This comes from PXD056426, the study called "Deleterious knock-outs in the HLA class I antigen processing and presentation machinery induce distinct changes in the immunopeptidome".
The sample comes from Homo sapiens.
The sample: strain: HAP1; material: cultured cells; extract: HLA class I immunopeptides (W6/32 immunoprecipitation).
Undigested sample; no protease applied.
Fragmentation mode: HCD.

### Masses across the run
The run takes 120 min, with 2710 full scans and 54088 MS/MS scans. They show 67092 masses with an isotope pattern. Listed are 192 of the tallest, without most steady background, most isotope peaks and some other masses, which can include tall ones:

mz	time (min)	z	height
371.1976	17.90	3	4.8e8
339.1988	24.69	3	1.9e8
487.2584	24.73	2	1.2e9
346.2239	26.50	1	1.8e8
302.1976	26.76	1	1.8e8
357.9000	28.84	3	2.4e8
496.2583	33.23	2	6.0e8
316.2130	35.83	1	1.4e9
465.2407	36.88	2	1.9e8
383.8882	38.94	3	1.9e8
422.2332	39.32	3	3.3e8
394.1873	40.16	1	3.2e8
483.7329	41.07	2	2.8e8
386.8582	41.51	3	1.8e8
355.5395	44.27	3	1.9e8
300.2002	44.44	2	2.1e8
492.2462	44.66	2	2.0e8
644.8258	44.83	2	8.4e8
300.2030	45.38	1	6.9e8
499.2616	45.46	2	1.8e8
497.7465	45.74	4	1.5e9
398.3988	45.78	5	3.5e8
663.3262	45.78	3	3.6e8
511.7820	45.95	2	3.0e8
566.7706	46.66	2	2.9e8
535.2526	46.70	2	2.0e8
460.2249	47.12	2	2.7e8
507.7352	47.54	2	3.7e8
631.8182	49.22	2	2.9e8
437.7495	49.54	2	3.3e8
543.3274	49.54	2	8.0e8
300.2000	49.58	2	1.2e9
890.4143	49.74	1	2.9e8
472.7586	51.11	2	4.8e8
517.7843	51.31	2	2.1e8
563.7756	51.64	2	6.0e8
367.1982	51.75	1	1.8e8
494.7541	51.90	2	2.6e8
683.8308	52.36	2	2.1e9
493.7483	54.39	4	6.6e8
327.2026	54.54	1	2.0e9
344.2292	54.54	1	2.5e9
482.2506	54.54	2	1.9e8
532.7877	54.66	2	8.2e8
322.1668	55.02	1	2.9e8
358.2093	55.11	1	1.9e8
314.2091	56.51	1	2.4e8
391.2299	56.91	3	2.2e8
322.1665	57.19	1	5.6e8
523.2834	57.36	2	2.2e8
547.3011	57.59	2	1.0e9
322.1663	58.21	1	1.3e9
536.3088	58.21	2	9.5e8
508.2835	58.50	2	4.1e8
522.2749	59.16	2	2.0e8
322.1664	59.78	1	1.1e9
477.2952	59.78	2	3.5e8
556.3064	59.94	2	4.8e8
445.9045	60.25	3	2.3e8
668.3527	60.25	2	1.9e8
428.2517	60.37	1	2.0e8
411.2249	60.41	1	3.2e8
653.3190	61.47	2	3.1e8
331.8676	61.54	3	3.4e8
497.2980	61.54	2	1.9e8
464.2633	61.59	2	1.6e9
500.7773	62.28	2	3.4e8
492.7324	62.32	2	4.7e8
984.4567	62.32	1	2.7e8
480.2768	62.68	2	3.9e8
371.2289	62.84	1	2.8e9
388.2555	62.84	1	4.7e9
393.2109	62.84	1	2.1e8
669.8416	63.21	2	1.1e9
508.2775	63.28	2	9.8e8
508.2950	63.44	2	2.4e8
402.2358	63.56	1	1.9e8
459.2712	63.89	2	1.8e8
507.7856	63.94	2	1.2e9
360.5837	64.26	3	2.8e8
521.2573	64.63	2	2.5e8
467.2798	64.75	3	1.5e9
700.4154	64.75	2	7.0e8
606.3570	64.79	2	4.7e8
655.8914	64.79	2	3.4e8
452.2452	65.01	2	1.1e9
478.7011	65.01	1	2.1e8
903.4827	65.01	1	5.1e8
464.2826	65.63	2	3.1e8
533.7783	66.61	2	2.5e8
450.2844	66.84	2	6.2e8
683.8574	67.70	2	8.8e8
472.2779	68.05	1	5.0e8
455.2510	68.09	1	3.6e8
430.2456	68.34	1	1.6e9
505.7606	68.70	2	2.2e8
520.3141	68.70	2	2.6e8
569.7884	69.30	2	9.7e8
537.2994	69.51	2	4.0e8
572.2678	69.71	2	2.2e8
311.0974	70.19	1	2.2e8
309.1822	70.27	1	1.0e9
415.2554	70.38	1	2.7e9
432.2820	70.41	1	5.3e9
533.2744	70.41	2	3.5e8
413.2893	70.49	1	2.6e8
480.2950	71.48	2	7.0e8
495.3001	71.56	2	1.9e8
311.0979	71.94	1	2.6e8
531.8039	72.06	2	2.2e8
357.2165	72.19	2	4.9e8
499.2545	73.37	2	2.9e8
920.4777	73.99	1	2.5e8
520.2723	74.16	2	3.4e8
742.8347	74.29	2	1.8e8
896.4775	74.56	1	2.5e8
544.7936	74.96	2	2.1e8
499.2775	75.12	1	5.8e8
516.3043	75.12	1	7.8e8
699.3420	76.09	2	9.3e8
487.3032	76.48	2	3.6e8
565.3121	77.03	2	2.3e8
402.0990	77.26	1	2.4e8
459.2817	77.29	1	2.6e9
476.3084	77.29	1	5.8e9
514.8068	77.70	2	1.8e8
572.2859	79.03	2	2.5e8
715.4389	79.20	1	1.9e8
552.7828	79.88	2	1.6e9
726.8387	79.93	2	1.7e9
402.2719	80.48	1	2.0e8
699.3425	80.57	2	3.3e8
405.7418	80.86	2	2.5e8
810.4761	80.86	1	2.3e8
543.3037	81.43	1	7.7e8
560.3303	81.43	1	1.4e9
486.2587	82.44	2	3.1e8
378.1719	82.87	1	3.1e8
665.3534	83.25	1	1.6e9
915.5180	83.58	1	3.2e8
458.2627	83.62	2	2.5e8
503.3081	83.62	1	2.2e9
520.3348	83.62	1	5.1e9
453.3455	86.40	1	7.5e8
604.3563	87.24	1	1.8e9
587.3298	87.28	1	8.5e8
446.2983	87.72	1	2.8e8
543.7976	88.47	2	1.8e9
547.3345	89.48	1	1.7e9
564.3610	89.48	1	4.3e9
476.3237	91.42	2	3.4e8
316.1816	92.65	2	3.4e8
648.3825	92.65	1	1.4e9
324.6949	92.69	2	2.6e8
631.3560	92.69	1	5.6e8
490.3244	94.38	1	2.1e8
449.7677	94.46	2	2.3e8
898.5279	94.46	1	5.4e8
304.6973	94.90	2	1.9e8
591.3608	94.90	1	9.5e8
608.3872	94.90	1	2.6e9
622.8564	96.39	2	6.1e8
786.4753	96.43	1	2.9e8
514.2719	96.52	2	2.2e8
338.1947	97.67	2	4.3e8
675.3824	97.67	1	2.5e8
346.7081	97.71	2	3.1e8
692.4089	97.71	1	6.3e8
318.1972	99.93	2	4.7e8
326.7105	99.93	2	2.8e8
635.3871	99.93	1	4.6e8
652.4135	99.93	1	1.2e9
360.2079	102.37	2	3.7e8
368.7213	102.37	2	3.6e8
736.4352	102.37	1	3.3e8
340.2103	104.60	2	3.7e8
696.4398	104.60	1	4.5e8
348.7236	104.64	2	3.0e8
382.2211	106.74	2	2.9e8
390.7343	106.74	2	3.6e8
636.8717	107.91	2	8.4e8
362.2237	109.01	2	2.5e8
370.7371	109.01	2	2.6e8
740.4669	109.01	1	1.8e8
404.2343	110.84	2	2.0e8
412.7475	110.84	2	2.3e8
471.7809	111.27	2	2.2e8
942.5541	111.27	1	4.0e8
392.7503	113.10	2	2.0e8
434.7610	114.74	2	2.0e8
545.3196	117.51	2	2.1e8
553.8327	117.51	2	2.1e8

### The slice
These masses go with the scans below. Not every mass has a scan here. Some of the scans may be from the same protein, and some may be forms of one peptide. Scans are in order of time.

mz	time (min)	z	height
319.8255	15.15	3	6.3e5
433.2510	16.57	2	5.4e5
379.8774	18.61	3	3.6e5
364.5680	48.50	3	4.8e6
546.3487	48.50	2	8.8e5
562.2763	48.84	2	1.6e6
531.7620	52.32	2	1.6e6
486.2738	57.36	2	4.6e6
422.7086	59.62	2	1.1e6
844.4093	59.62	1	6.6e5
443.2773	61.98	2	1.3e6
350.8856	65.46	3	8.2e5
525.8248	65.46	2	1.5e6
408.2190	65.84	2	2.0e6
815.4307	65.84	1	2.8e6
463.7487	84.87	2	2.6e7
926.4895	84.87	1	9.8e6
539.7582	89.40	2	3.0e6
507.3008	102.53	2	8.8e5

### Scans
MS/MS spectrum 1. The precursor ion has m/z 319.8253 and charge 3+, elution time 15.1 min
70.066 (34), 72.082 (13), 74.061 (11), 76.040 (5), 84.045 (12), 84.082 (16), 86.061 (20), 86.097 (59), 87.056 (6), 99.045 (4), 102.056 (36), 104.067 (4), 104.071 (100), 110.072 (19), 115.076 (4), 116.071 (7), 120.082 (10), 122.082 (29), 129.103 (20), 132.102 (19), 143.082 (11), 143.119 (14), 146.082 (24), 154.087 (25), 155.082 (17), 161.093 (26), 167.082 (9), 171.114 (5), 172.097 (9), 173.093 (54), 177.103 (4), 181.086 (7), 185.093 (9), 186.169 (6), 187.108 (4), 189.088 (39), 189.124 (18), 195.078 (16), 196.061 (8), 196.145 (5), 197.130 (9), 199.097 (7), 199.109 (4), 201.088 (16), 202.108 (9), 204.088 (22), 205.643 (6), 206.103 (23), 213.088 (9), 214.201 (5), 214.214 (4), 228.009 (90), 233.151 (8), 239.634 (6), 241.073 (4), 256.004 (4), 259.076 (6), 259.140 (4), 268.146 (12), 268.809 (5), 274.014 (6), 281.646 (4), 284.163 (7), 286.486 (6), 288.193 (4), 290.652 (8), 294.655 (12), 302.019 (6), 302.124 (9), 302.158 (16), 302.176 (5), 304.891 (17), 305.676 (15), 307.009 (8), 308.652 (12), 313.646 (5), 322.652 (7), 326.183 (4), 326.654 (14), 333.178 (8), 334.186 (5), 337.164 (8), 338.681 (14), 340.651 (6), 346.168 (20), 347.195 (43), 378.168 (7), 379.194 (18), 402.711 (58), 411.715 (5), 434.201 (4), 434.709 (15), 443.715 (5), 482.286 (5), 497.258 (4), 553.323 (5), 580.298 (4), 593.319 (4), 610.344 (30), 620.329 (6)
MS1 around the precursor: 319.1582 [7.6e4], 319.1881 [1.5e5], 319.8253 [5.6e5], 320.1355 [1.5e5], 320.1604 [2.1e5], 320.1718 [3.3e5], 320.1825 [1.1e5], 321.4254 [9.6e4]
Candidates, best first:
1. AEM[Oxidation]GARHGL, high, 99%
Annotation: immonium E-H2O 84.045, immonium L/I 86.097, immonium E 102.056, immonium H 110.072, y_1 132.102, y_2-H2O 171.114, a_2 173.093, y_2 189.124, b_2 201.088, y_6++ 305.676, y_3 326.183, y_7-CH4SO++ 347.195, y_7++ 379.194, y_8-CH4SO++ 411.715, y_8-H2O++ 434.709, y_8++ 443.715, y_4 482.286, y_5 553.323, y_6-NH3 593.319, y_6 610.344

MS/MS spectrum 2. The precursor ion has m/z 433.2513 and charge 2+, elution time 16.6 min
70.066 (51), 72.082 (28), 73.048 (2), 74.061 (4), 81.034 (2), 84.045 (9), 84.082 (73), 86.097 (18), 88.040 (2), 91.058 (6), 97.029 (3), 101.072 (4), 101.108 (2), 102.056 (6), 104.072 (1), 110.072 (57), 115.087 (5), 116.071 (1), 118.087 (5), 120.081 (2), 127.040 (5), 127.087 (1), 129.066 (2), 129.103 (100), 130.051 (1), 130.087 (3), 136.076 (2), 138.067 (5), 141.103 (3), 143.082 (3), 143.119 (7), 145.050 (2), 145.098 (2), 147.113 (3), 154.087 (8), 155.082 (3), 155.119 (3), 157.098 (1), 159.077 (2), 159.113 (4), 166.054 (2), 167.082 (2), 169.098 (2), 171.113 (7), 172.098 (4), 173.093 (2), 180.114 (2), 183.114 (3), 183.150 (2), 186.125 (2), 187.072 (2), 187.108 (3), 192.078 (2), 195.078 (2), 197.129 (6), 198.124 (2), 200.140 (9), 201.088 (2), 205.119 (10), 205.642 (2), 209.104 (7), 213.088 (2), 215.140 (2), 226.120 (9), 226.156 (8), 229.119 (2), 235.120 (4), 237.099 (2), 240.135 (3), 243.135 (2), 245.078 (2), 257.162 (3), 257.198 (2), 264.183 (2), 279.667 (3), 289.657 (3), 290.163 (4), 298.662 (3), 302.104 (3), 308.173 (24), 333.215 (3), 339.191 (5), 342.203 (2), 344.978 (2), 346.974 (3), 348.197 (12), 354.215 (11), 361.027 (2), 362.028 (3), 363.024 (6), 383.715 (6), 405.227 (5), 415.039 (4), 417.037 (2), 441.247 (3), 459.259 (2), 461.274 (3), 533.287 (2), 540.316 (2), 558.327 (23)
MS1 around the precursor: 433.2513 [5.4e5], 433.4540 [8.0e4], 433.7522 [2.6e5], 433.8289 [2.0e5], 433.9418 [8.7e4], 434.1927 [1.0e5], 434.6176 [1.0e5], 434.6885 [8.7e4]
Candidates, best first:
1. VAHPGAKSV, high, 99%
Annotation: immonium P 70.066, immonium V 72.082, immonium K-NH3 84.082, immonium K 101.108, immonium H 110.072, y_1 118.087, a_2 143.119, b_2 171.113, y_2-H2O 187.108, y_2 205.119, internal PGA 226.120, internal GAK 257.162, y_6++ 279.667, b_3-H2O 290.163, b_3 308.173, y_3 333.215, y_7-H2O++ 339.191, y_7++ 348.197, internal PGAK 354.215, y_8++ 383.715, b_4 405.227, internal PGAKS 441.247, y_5 461.274, b_6 533.287, y_6-H2O 540.316, y_6 558.327

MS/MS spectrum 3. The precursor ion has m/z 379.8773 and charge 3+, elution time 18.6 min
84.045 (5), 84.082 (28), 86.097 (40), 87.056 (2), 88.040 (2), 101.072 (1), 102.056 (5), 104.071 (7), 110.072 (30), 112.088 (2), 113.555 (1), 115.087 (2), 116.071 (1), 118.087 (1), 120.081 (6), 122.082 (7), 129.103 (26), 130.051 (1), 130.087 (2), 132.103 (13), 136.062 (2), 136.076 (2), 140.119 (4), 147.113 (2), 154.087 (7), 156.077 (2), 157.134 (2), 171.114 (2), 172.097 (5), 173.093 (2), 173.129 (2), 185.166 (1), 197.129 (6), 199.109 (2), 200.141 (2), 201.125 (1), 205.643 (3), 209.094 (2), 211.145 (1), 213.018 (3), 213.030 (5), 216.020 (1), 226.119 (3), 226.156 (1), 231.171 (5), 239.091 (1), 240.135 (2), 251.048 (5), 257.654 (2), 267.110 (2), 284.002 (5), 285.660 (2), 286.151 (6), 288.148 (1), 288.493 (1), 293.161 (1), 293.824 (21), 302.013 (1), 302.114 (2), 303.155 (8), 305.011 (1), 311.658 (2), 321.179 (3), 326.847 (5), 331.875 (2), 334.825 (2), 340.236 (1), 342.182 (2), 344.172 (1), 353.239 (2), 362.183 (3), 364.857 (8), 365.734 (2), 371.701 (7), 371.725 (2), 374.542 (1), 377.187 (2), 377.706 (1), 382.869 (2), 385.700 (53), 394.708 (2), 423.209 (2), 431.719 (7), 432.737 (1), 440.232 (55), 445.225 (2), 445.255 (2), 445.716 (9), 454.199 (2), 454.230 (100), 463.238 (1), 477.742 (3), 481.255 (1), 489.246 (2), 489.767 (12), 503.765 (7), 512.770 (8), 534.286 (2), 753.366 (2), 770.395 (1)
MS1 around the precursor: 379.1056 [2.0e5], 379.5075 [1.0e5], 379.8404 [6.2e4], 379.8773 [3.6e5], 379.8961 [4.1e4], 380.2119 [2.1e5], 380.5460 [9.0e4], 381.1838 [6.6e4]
Candidates, best first:
1. REQRAEHVL, high, 99%
Annotation: immonium E-H2O 84.045, immonium L/I 86.097, immonium Q 101.072, immonium E 102.056, immonium H 110.072, immonium R-NH3 112.088, y_1 132.103, y_2 231.171, y_4-H2O++ 240.135, internal EH 267.110, b_4++ 285.660, b_2 286.151, b_5++ 321.179, b_6-NH3++ 377.187, b_6++ 385.700, b_7-H2O++ 445.225, b_7-NH3++ 445.716, b_7++ 454.230, b_8++ 503.765, b_6-NH3 753.366, b_6 770.395

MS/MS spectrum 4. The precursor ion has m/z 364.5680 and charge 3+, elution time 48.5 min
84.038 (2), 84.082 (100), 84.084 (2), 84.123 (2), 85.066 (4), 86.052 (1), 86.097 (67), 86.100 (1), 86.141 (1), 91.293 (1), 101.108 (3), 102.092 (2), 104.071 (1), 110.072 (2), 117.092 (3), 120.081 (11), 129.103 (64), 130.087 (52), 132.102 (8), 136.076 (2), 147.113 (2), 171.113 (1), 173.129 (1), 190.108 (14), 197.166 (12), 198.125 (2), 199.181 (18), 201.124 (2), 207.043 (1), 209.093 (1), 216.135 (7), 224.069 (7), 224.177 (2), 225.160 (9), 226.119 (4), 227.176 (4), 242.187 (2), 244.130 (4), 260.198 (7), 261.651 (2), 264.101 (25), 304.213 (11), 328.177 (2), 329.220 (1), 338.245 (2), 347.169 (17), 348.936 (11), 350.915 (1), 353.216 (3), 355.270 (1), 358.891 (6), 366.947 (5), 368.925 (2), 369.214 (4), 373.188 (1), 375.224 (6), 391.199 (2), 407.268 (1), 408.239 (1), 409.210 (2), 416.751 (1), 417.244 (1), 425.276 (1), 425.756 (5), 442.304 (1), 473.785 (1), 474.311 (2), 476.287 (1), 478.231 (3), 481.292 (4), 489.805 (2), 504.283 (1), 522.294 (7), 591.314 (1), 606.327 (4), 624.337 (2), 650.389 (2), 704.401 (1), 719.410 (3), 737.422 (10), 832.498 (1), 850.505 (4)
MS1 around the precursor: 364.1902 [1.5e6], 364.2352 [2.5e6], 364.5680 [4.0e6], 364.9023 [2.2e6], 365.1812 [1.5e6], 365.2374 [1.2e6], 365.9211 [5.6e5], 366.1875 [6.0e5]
Candidates, best first:
1. KLISKFDKL, high, 99%
Annotation: immonium K-NH3 84.082, immonium L/I 86.097, a_1 101.108, immonium F 120.081, y_1 132.102, b_2-H2O 224.177, b_2-NH3 225.160, b_2 242.187, y_2 260.198, y_4++ 261.651, internal ISK 329.220, b_3-NH3 338.245, b_3 355.270, precursor-NH3+++ 358.891, y_6++ 369.214, y_3 375.224, internal KFD 391.199, b_7-NH3++ 408.239, b_7++ 416.751, y_7-NH3++ 417.244, b_4-NH3 425.276, y_7++ 425.756, b_4 442.304, y_8-NH3++ 473.785, internal ISKF 476.287, internal SKFD 478.231, y_4-H2O 504.283, y_4 522.294, y_5 650.389, y_6-H2O 719.410, y_6 737.422, b_7 832.498, y_7 850.505

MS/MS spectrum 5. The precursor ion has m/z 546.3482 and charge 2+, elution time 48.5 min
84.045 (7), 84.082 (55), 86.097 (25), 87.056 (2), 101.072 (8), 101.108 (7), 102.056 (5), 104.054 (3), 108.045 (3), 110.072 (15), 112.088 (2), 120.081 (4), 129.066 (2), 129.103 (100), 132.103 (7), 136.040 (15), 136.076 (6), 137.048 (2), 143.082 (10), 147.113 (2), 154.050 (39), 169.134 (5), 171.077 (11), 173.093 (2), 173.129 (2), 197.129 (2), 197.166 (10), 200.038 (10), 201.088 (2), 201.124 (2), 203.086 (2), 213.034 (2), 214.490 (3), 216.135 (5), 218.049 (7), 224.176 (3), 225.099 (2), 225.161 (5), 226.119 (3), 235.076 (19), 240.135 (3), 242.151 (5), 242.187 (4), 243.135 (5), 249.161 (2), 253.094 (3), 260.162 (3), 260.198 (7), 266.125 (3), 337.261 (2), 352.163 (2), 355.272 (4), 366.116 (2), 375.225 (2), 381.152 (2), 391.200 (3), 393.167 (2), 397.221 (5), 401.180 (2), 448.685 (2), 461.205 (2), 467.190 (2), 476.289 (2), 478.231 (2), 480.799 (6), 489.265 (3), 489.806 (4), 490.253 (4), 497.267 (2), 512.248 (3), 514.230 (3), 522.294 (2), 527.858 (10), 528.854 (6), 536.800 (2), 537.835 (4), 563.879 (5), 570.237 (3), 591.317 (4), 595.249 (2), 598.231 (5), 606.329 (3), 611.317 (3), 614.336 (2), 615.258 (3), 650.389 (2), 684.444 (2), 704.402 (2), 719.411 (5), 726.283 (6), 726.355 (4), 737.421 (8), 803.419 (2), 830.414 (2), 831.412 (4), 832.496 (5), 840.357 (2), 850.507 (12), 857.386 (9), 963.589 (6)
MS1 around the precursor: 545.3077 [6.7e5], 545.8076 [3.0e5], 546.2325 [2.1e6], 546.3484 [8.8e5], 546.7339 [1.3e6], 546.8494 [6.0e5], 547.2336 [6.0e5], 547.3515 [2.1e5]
The same neutral mass as scan 4, at another charge and at about the same time. Shared peaks include scan 4's b_7, y_1, y_2, y_3, y_4, y_5, y_6 and y_7.
Candidates, best first:
1. KLISKFDKL, high, 99%
Annotation: immonium K-NH3 84.082, immonium L/I 86.097, a_1 101.108, immonium F 120.081, y_1 132.103, b_2-H2O 224.176, b_2-NH3 225.161, b_2 242.187, y_2 260.198, b_3-H2O 337.261, b_3 355.272, y_3 375.225, b_8++ 480.799, y_4 522.294, precursor-NH3++ 537.835, y_5 650.389, y_6-H2O 719.411, y_6 737.421, b_7 832.496, y_7 850.507, y_8 963.589
Likely interfering peptide: SM[Oxidation]MDVDHQI (2+, m/z 546.23): b_2 235.076, y_2 260.162, b_3 366.116, y_3 397.221, y_4 512.248, y_5 611.317, y_7 857.386

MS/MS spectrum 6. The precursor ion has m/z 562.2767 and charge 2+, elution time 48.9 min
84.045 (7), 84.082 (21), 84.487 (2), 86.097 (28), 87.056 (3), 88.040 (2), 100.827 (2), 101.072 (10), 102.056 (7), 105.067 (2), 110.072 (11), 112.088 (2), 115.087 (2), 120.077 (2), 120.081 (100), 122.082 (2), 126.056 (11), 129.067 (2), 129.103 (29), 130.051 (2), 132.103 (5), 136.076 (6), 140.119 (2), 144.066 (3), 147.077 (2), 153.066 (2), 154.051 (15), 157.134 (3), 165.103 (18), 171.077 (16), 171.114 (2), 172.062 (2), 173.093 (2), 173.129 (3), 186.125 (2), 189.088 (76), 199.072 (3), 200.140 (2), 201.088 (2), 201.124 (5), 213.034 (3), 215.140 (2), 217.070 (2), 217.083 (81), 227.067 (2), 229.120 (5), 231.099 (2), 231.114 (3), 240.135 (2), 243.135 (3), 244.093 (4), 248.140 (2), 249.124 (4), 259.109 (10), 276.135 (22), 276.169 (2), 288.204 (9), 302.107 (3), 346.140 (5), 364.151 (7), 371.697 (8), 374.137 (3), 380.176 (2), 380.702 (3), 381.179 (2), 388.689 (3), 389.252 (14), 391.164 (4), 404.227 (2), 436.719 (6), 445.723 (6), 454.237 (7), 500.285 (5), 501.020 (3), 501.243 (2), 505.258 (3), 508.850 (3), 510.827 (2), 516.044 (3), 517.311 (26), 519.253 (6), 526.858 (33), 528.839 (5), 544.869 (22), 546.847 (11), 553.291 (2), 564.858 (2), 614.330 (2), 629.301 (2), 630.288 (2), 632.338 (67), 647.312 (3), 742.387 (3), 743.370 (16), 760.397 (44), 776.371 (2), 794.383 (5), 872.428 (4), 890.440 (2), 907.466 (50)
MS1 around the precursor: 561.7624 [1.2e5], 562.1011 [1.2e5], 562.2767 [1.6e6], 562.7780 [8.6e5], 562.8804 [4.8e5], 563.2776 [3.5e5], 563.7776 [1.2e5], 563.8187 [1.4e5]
Candidates, best first:
1. SEFQDQTRI, high, 99%
Annotation: immonium E-H2O 84.045, immonium L/I 86.097, immonium D 88.040, immonium Q 101.072, immonium E 102.056, immonium R-NH3 112.088, immonium F 120.081, y_1 132.103, a_2 189.088, b_2-H2O 199.072, b_2 217.083, internal QD 244.093, internal FQ-CO 248.140, internal FQ 276.135, y_2 288.204, b_3-H2O 346.140, b_3 364.151, y_6-H2O++ 371.697, y_6++ 380.702, y_3 389.252, internal FQD 391.164, y_7-NH3++ 445.723, y_7++ 454.237, y_4-NH3 500.285, internal DQTR 501.243, y_4 517.311, y_5-H2O 614.330, y_5 632.338, y_6-H2O 742.387, y_6-NH3 743.370, y_6 760.397, y_7-NH3 890.440, y_7 907.466

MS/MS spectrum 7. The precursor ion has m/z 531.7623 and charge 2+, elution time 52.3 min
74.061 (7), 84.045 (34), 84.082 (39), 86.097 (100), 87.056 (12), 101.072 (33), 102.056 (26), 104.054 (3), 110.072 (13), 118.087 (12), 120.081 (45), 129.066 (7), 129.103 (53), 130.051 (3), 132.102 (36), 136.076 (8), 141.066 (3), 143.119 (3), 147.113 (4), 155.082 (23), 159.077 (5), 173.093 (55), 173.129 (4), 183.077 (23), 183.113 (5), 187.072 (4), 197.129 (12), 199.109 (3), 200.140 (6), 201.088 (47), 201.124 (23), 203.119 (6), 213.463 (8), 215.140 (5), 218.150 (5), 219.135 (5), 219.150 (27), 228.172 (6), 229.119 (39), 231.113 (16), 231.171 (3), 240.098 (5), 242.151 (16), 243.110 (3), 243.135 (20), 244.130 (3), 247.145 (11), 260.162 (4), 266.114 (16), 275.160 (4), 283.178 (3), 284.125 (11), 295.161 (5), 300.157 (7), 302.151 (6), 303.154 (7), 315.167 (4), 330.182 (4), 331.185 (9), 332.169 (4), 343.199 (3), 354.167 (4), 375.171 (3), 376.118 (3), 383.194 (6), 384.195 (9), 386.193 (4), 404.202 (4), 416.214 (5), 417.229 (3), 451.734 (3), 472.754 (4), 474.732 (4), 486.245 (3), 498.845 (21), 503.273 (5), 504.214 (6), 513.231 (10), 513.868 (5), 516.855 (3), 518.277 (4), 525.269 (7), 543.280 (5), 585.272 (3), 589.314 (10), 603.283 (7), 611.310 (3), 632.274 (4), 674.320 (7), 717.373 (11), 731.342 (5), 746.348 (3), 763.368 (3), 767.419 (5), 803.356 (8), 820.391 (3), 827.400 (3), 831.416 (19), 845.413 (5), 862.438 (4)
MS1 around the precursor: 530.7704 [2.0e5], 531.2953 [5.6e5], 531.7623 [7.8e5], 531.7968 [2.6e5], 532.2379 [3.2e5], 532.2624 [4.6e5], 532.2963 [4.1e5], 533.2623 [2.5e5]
Candidates, best first:
1. AEVKDMEQL, fairly high, 95%
Annotation: immonium E-H2O 84.045, immonium K-NH3 84.082, immonium L/I 86.097, immonium Q 101.072, immonium E 102.056, immonium M 104.054, y_1 132.102, a_2 173.093, b_2-H2O 183.077, b_2 201.088, y_2-H2O 242.151, y_2-NH3 243.135, y_2 260.162, b_3 300.157, internal VKD 343.199, internal KDM 375.171, internal DME 376.118, internal KDME 504.214, b_5-H2O 525.269, b_5 543.280, b_6 674.320, y_6-NH3 746.348, y_6 763.368, b_7 803.356, y_7-NH3 845.413, y_7 862.438

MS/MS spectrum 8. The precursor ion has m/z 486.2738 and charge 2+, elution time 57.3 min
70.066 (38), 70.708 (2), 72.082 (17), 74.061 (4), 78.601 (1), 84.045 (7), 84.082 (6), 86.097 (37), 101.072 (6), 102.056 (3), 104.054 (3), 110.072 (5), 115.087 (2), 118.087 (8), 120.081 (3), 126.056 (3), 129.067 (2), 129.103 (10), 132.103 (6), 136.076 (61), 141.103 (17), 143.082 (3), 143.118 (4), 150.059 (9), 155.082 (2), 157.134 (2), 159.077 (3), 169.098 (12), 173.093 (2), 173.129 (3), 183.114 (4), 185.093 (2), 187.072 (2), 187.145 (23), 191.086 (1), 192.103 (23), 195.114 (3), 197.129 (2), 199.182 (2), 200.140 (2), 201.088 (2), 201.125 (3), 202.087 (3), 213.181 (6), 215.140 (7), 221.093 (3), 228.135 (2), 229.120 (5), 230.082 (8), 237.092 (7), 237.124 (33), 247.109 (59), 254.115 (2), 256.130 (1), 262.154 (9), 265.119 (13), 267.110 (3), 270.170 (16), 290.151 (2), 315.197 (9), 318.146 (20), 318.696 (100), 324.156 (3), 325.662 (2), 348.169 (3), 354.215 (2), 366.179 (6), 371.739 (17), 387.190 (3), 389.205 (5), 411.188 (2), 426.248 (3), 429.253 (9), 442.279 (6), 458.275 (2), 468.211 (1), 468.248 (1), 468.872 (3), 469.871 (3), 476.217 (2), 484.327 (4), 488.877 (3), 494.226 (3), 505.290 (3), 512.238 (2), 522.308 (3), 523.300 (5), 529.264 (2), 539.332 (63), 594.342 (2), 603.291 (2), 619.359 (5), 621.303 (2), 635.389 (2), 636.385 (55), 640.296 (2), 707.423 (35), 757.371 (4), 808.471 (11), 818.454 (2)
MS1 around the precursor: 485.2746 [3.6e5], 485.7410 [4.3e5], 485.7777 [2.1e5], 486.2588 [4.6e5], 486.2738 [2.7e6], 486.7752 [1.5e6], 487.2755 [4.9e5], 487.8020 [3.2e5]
Candidates, best first:
1. YTAPPGPRL, high, 99%
Annotation: immonium P 70.066, immonium T 74.061, immonium L/I 86.097, y_1 132.103, immonium Y 136.076, internal AP-CO 141.103, internal PG 155.082, internal AP 169.098, internal TA 173.093, internal PP 195.114, a_2 237.124, b_2-H2O 247.109, b_2 265.119, y_5++ 270.170, b_3-H2O 318.146, y_6++ 318.696, y_7++ 354.215, y_4 442.279, internal PPGPR 505.290, y_5-NH3 522.308, y_5 539.332, y_6-NH3 619.359, y_6 636.385, y_7 707.423, y_8 808.471

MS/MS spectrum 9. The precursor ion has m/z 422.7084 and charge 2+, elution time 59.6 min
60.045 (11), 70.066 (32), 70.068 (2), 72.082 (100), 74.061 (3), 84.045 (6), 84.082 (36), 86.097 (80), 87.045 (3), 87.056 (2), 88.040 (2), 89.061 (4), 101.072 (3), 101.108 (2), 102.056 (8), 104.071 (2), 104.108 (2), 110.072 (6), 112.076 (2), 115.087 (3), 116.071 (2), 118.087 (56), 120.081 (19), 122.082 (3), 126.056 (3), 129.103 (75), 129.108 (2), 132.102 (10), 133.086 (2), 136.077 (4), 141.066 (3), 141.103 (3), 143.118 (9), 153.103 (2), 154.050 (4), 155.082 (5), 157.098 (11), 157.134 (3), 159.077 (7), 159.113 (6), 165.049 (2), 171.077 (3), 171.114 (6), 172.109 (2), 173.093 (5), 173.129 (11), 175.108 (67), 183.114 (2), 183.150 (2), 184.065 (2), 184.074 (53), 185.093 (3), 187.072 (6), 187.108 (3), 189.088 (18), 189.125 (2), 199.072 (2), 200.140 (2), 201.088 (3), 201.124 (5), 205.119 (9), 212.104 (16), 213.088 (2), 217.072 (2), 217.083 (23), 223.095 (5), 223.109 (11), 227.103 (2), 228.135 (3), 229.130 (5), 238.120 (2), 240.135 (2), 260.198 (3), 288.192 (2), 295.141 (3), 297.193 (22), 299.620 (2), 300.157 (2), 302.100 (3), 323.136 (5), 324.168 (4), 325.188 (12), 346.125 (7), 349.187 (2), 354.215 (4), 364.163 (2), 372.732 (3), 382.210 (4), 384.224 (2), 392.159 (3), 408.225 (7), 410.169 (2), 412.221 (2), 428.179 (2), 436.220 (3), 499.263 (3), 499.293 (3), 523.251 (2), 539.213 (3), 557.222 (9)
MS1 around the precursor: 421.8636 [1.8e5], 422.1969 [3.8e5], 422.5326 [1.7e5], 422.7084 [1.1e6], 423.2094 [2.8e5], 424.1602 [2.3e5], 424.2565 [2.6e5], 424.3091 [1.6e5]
Candidates, best first:
1. SEEPGGIGV, high, 98%
Annotation: a_1 60.045, immonium P 70.066, immonium V 72.082, immonium E-H2O 84.045, immonium L/I 86.097, immonium E 102.056, y_1 118.087, internal GI-CO 143.118, internal PG 155.082, y_2-H2O 157.098, internal GI 171.114, y_2 175.108, a_2 189.088, b_2-H2O 199.072, internal PGG 212.104, b_2 217.083, internal EP 227.103, internal GGI 228.135, y_3 288.192, internal PGGI 325.188, b_3 346.125, internal PGGIG 382.210, y_6 499.293, b_6-H2O 539.213, b_6 557.222

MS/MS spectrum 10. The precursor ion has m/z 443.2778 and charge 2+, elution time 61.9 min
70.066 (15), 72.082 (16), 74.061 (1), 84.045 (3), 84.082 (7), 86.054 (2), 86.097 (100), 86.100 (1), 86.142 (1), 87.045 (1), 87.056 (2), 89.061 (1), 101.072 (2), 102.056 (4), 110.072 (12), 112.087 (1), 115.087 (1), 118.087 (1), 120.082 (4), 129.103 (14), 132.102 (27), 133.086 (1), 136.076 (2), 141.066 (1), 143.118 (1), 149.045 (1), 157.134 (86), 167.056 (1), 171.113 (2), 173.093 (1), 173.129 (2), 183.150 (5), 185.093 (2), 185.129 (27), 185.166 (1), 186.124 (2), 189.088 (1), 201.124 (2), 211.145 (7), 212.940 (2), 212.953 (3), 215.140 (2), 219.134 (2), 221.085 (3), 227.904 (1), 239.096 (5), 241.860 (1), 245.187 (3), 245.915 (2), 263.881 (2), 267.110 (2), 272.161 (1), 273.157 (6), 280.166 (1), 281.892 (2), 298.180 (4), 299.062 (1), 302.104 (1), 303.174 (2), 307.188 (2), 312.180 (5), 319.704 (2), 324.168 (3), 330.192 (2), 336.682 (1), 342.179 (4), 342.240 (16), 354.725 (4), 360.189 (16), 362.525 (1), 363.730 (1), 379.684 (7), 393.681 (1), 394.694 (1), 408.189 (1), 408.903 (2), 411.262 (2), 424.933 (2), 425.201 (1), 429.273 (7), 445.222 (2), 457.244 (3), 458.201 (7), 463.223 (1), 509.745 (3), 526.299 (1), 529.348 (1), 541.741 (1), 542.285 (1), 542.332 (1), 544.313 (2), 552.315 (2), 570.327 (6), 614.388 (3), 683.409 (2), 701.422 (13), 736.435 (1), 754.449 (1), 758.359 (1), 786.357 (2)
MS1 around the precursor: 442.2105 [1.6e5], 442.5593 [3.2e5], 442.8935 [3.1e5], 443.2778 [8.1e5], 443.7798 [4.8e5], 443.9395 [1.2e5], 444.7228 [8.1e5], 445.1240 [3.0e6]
Candidates, best first:
1. ALSGKSPLL, high, 99%
Annotation: immonium P 70.066, immonium K-NH3 84.082, immonium L/I 86.097, y_1 132.102, a_2 157.134, internal LS-CO 173.129, internal PL-CO 183.150, internal SP 185.093, b_2 185.129, internal GK 186.124, internal LS 201.124, internal PL 211.145, y_2 245.187, b_3 272.161, internal SGK 273.157, internal SPL-H2O 280.166, internal SPL 298.180, b_7-H2O++ 312.180, y_3 342.240, internal SGKS 360.189, y_4-H2O 411.262, y_4 429.273, b_6-H2O 526.299, b_6 544.313, y_6 614.388, y_7-H2O 683.409, y_7 701.422, b_8-H2O 736.435, b_8 754.449

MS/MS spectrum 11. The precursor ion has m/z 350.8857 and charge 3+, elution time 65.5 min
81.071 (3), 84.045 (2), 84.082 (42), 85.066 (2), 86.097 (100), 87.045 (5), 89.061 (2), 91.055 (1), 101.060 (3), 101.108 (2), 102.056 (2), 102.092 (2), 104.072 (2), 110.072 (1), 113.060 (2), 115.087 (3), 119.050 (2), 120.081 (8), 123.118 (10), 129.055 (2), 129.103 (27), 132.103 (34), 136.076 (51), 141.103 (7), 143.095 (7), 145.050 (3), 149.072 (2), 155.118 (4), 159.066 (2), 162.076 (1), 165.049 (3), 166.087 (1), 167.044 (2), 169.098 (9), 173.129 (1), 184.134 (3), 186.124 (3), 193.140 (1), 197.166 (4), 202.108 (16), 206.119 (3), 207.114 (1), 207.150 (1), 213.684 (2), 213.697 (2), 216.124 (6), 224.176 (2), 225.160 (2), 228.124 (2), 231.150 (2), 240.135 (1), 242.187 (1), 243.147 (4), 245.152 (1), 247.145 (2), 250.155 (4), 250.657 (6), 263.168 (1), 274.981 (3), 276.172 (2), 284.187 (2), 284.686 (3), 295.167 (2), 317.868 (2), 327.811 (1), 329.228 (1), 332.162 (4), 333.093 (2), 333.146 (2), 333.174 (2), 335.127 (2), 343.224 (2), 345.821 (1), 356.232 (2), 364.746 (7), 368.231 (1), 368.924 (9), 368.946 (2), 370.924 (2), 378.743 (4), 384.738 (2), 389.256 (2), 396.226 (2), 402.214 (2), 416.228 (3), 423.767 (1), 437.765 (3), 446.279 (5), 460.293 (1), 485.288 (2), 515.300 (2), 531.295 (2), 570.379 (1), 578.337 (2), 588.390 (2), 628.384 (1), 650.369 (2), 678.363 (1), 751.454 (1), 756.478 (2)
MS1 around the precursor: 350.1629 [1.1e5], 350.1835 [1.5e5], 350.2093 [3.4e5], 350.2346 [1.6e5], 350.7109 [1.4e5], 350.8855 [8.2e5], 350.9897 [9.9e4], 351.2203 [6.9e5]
Candidates, best first:
1. KLFKAPAYI, high, 99%
Annotation: immonium K-NH3 84.082, immonium L/I 86.097, a_1 101.108, immonium F 120.081, y_1 132.103, immonium Y 136.076, internal AP-CO 141.103, internal AP 169.098, b_3-H2O++ 186.124, b_2-H2O 224.176, b_2-NH3 225.160, internal APA 240.135, b_2 242.187, internal FK 276.172, y_2 295.167, internal PAY 332.162, b_6++ 343.224, internal KAPA 368.231, b_7++ 378.743, b_3 389.256, internal LFKA 460.293, b_5-H2O 570.379, b_5 588.390, b_7 756.478

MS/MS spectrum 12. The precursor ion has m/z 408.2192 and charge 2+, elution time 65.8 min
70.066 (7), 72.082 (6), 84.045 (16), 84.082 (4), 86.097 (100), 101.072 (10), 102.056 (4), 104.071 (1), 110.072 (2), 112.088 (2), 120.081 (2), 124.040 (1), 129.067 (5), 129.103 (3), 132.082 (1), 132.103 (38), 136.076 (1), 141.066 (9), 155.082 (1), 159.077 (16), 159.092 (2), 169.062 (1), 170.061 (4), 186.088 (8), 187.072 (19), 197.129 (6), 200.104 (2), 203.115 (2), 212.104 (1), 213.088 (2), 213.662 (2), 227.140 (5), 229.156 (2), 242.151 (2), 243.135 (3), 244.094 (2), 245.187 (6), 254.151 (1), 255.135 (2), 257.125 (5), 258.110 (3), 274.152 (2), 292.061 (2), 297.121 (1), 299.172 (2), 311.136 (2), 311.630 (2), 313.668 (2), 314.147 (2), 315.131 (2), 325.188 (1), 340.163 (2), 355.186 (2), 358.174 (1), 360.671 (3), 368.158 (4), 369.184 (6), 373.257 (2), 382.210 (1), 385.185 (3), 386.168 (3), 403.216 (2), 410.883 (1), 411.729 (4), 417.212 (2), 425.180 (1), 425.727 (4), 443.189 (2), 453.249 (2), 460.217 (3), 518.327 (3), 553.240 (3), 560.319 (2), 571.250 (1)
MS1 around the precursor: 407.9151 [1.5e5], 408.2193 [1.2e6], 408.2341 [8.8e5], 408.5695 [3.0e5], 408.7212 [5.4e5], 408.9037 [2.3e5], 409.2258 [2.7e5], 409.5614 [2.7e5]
Candidates, best first:
1. GEAGAGQLL, high, 99%
Annotation: immonium E-H2O 84.045, immonium L/I 86.097, immonium Q 101.072, immonium E 102.056, internal AG 129.067, y_1 132.103, a_2 159.077, b_2-H2O 169.062, internal GQ 186.088, b_2 187.072, internal AGA 200.104, internal QL 242.151, y_2 245.187, internal AGQ 257.125, b_3 258.110, b_4-H2O 297.121, internal GQL 299.172, internal GAGQ 314.147, b_4 315.131, a_5 358.174, b_5-H2O 368.158, b_5 386.168, b_6-H2O 425.180, b_6 443.189, b_7-H2O 553.240, b_7 571.250

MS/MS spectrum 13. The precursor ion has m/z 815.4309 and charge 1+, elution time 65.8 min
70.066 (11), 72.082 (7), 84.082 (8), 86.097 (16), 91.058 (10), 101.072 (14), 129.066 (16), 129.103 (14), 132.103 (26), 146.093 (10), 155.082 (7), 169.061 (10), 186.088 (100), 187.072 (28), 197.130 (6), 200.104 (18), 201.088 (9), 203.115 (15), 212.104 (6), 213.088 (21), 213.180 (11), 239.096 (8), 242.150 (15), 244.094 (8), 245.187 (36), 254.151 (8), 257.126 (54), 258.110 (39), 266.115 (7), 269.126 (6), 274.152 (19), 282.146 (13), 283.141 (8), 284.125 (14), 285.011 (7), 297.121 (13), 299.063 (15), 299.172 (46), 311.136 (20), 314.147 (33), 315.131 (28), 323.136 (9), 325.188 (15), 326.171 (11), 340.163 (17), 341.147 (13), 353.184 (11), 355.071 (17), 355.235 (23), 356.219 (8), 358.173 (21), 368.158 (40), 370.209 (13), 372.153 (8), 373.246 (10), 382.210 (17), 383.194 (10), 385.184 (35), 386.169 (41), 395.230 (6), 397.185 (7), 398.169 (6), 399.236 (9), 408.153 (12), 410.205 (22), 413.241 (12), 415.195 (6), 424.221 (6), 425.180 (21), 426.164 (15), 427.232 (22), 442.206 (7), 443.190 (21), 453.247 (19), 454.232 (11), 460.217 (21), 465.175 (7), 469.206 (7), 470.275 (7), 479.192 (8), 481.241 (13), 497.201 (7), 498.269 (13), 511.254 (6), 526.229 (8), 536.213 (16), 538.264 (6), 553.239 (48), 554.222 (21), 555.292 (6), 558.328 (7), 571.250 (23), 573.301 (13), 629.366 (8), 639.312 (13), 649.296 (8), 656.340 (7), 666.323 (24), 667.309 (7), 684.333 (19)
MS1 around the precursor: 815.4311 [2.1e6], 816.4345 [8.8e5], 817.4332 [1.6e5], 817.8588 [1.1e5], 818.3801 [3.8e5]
Same neutral mass as scan 12, in a different charge state and at about the same time. The peaks in common include that scan's b_2, b_3, b_4, b_5, b_6, b_7, y_1 and y_2.
Candidates, best first:
1. GEAGAGQLL, high, 99%
Annotation: immonium L/I 86.097, immonium Q 101.072, y_1 132.103, internal GAG 186.088, b_2 187.072, internal AGA 200.104, y_2 245.187, internal AGQ 257.126, b_3 258.110, b_4-H2O 297.121, internal GQL 299.172, internal GAGQ 314.147, b_4 315.131, y_3-H2O 355.235, a_5 358.173, b_5-H2O 368.158, internal AGQL 370.209, y_3 373.246, b_5 386.169, y_4-NH3 413.241, a_6 415.195, b_6-H2O 425.180, b_6 443.190, b_7-H2O 553.239, b_7-NH3 554.222, y_6 558.328, b_7 571.250, y_7 629.366, a_8 656.340, b_8-H2O 666.323, b_8-NH3 667.309, b_8 684.333

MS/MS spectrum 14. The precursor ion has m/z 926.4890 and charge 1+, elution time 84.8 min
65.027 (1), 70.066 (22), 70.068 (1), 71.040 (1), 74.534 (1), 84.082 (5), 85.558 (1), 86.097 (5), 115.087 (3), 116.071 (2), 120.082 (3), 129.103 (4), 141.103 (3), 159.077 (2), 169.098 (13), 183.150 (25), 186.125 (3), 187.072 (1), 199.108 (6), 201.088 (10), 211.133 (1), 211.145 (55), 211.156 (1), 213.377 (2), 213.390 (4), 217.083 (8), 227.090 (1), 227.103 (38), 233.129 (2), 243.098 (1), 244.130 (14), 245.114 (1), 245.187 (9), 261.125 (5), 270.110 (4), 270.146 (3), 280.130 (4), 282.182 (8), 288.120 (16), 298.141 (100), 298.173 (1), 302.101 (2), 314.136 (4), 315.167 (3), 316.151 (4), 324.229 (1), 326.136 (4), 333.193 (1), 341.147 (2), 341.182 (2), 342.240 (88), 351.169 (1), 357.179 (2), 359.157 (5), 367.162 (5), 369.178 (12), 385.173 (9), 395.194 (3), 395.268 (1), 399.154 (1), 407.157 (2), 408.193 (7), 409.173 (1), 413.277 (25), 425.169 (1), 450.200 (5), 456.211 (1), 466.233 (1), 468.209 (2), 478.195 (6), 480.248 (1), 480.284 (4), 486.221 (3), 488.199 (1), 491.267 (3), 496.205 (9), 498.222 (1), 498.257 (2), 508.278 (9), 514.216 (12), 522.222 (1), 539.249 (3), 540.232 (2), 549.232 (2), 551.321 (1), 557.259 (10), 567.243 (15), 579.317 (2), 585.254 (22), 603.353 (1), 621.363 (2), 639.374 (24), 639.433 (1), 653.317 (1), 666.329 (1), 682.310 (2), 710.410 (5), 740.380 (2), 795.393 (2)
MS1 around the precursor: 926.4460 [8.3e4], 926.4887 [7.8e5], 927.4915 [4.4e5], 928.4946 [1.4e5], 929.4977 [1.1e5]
Candidates, best first:
1. SEAPEAPLL, high, 99%
Annotation: immonium P 70.066, immonium L/I 86.097, b_2 217.083, y_2 245.187, internal EAP-H2O 280.130, internal APL 282.182, b_3 288.120, internal EAP 298.141, y_3-H2O 324.229, y_3 342.240, a_4 357.179, b_4-H2O 367.162, internal APEA 369.178, b_4 385.173, internal PEAP 395.194, y_4-H2O 395.268, y_4 413.277, a_5 486.221, b_5-H2O 496.205, internal PEAPL 508.278, b_5 514.216, a_6 557.259, b_6-H2O 567.243, b_6 585.254, y_6-H2O 621.363, y_6 639.374, b_7 682.310, y_7 710.410, b_8 795.393

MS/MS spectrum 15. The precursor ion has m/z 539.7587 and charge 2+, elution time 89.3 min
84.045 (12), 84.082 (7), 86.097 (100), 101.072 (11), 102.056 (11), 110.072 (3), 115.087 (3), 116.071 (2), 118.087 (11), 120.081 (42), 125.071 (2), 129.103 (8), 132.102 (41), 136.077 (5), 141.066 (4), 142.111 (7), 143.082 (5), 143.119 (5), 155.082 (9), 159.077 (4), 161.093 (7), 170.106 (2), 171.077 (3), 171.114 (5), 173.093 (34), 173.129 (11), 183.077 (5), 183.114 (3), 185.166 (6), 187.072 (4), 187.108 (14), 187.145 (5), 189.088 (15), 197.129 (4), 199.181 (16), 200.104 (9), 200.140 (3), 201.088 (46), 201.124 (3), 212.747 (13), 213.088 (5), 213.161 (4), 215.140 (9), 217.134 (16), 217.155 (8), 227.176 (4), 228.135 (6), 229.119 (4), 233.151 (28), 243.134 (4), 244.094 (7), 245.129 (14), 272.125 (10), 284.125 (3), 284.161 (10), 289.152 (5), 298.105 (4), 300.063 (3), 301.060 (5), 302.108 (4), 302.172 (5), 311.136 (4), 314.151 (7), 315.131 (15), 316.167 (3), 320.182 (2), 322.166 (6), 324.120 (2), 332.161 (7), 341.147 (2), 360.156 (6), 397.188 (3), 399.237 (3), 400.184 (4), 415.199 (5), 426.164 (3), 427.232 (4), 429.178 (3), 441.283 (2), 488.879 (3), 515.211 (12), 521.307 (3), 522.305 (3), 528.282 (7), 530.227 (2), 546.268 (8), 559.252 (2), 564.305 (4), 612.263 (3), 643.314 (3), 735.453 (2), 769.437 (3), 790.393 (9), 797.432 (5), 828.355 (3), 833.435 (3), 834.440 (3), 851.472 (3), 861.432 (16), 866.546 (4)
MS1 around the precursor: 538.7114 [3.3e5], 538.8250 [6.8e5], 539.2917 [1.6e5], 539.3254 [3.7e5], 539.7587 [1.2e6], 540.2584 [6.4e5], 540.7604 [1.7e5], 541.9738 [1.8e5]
Candidates, best first:
1. AEAQDPFSTL, high, 99%
Annotation: immonium E-H2O 84.045, immonium L/I 86.097, immonium Q 101.072, immonium E 102.056, immonium F 120.081, y_1 132.102, internal ST-CO 161.093, internal ST-H2O 171.077, a_2 173.093, b_2-H2O 183.077, internal ST 189.088, internal AQ 200.104, b_2 201.088, internal DP 213.088, y_2-H2O 215.140, internal PF-CO 217.134, y_2 233.151, internal QD 244.094, internal PF 245.129, b_3 272.125, y_3-H2O 302.172, internal PFS-H2O 314.151, internal AQD 315.131, y_3 320.182, internal PFS 332.161, internal QDP 341.147, internal DPF 360.156, b_4 400.184, b_5 515.211, y_5 564.305, b_6 612.263, b_8-H2O 828.355

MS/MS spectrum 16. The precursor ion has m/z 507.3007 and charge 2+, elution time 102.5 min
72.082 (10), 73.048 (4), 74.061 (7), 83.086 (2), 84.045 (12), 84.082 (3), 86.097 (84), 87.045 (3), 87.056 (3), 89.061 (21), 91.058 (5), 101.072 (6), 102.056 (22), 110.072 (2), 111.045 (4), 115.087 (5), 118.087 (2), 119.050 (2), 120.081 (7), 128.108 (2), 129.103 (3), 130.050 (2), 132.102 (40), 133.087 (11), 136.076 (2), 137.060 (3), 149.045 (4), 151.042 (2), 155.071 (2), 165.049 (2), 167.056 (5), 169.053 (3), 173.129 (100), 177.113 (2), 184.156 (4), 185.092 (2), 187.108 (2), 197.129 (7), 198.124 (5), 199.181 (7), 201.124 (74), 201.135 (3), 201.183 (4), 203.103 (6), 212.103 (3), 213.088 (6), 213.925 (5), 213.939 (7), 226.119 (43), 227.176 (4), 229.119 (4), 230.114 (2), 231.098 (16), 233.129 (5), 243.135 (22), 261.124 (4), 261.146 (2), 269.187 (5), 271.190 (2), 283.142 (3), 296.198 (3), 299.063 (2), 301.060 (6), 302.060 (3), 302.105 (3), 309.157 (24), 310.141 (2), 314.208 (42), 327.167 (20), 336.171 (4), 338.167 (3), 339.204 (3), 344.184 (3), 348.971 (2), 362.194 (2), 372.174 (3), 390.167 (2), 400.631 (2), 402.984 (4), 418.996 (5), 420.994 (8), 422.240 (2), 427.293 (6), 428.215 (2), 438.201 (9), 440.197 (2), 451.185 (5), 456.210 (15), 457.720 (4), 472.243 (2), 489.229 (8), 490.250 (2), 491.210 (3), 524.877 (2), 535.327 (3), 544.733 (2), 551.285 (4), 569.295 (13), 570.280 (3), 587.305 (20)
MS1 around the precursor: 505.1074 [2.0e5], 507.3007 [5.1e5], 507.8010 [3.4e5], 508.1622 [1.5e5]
Candidates, best first:
1. SIILPQTEL, high, 99%
Annotation: immonium T 74.061, immonium E-H2O 84.045, immonium L/I 86.097, immonium Q 101.072, immonium E 102.056, y_1 132.102, a_2 173.129, internal PQ-CO 198.124, internal II-CO 199.181, b_2 201.124, internal TE-CO 203.103, internal QT-H2O 212.103, internal TE-H2O 213.088, internal PQ 226.119, internal II 227.176, internal QT 230.114, internal TE 231.098, y_2-H2O 243.135, y_2 261.146, b_3-H2O 296.198, internal PQT-H2O 309.157, b_3 314.208, internal PQT 327.167, internal LPQ 339.204, y_3-H2O 344.184, y_3 362.194, b_4 427.293, internal PQTE 456.210, y_4-H2O 472.243, y_4 490.250, y_5-H2O 569.295, y_5-NH3 570.280, y_5 587.305

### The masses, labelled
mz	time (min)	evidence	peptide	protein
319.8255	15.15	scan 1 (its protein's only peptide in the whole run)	AEM[Oxidation]GARHGL	VARS2 (rests on one peptide)
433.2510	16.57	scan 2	VAHPGAKSV	DCHS1
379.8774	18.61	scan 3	REQRAEHVL	DCHS1
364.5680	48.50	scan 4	KLISKFDKL	ARID1A
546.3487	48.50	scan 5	KLISKFDKL	ARID1A
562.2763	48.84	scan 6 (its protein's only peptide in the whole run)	SEFQDQTRI	NOM1 (rests on one peptide)
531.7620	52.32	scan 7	AEVKDMEQL	DDX11 (or a close relative)
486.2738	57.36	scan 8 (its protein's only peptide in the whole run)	YTAPPGPRL	NEIL1 (rests on one peptide)
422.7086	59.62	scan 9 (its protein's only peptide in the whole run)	SEEPGGIGV	TNKS1BP1 (rests on one peptide)
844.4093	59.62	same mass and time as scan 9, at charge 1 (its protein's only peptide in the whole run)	SEEPGGIGV	TNKS1BP1 (rests on one peptide)
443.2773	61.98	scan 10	ALSGKSPLL	C9orf72
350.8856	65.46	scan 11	KLFKAPAYI	ARHGAP19
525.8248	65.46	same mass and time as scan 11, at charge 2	KLFKAPAYI	ARHGAP19
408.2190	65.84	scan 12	GEAGAGQLL	WIPI2
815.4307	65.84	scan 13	GEAGAGQLL	WIPI2
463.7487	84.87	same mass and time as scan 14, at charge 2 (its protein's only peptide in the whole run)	SEAPEAPLL	ZNF296 (rests on one peptide)
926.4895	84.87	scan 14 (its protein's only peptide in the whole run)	SEAPEAPLL	ZNF296 (rests on one peptide)
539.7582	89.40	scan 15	AEAQDPFSTL	ARID1A
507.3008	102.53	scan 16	SIILPQTEL	C9orf72

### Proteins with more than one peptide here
- Scans 2 and 3: 2 peptides of Protocadherin-16 (DCHS1, Q96JQ0). These scans cover residues 1609-1617 and 3208-3216 of its 3298 residues.
- Scans 4, 5 and 15: 2 peptides of AT-rich interactive domain-containing protein 1A (ARID1A, O14497). These scans cover residues 1804-1812 and 2097-2106 of its 2285 residues.
- Scans 10 and 16: 2 peptides of Guanine nucleotide exchange factor C9orf72 (C9orf72, Q96LT7). These scans cover residues 18-26 and 113-121 of its 481 residues.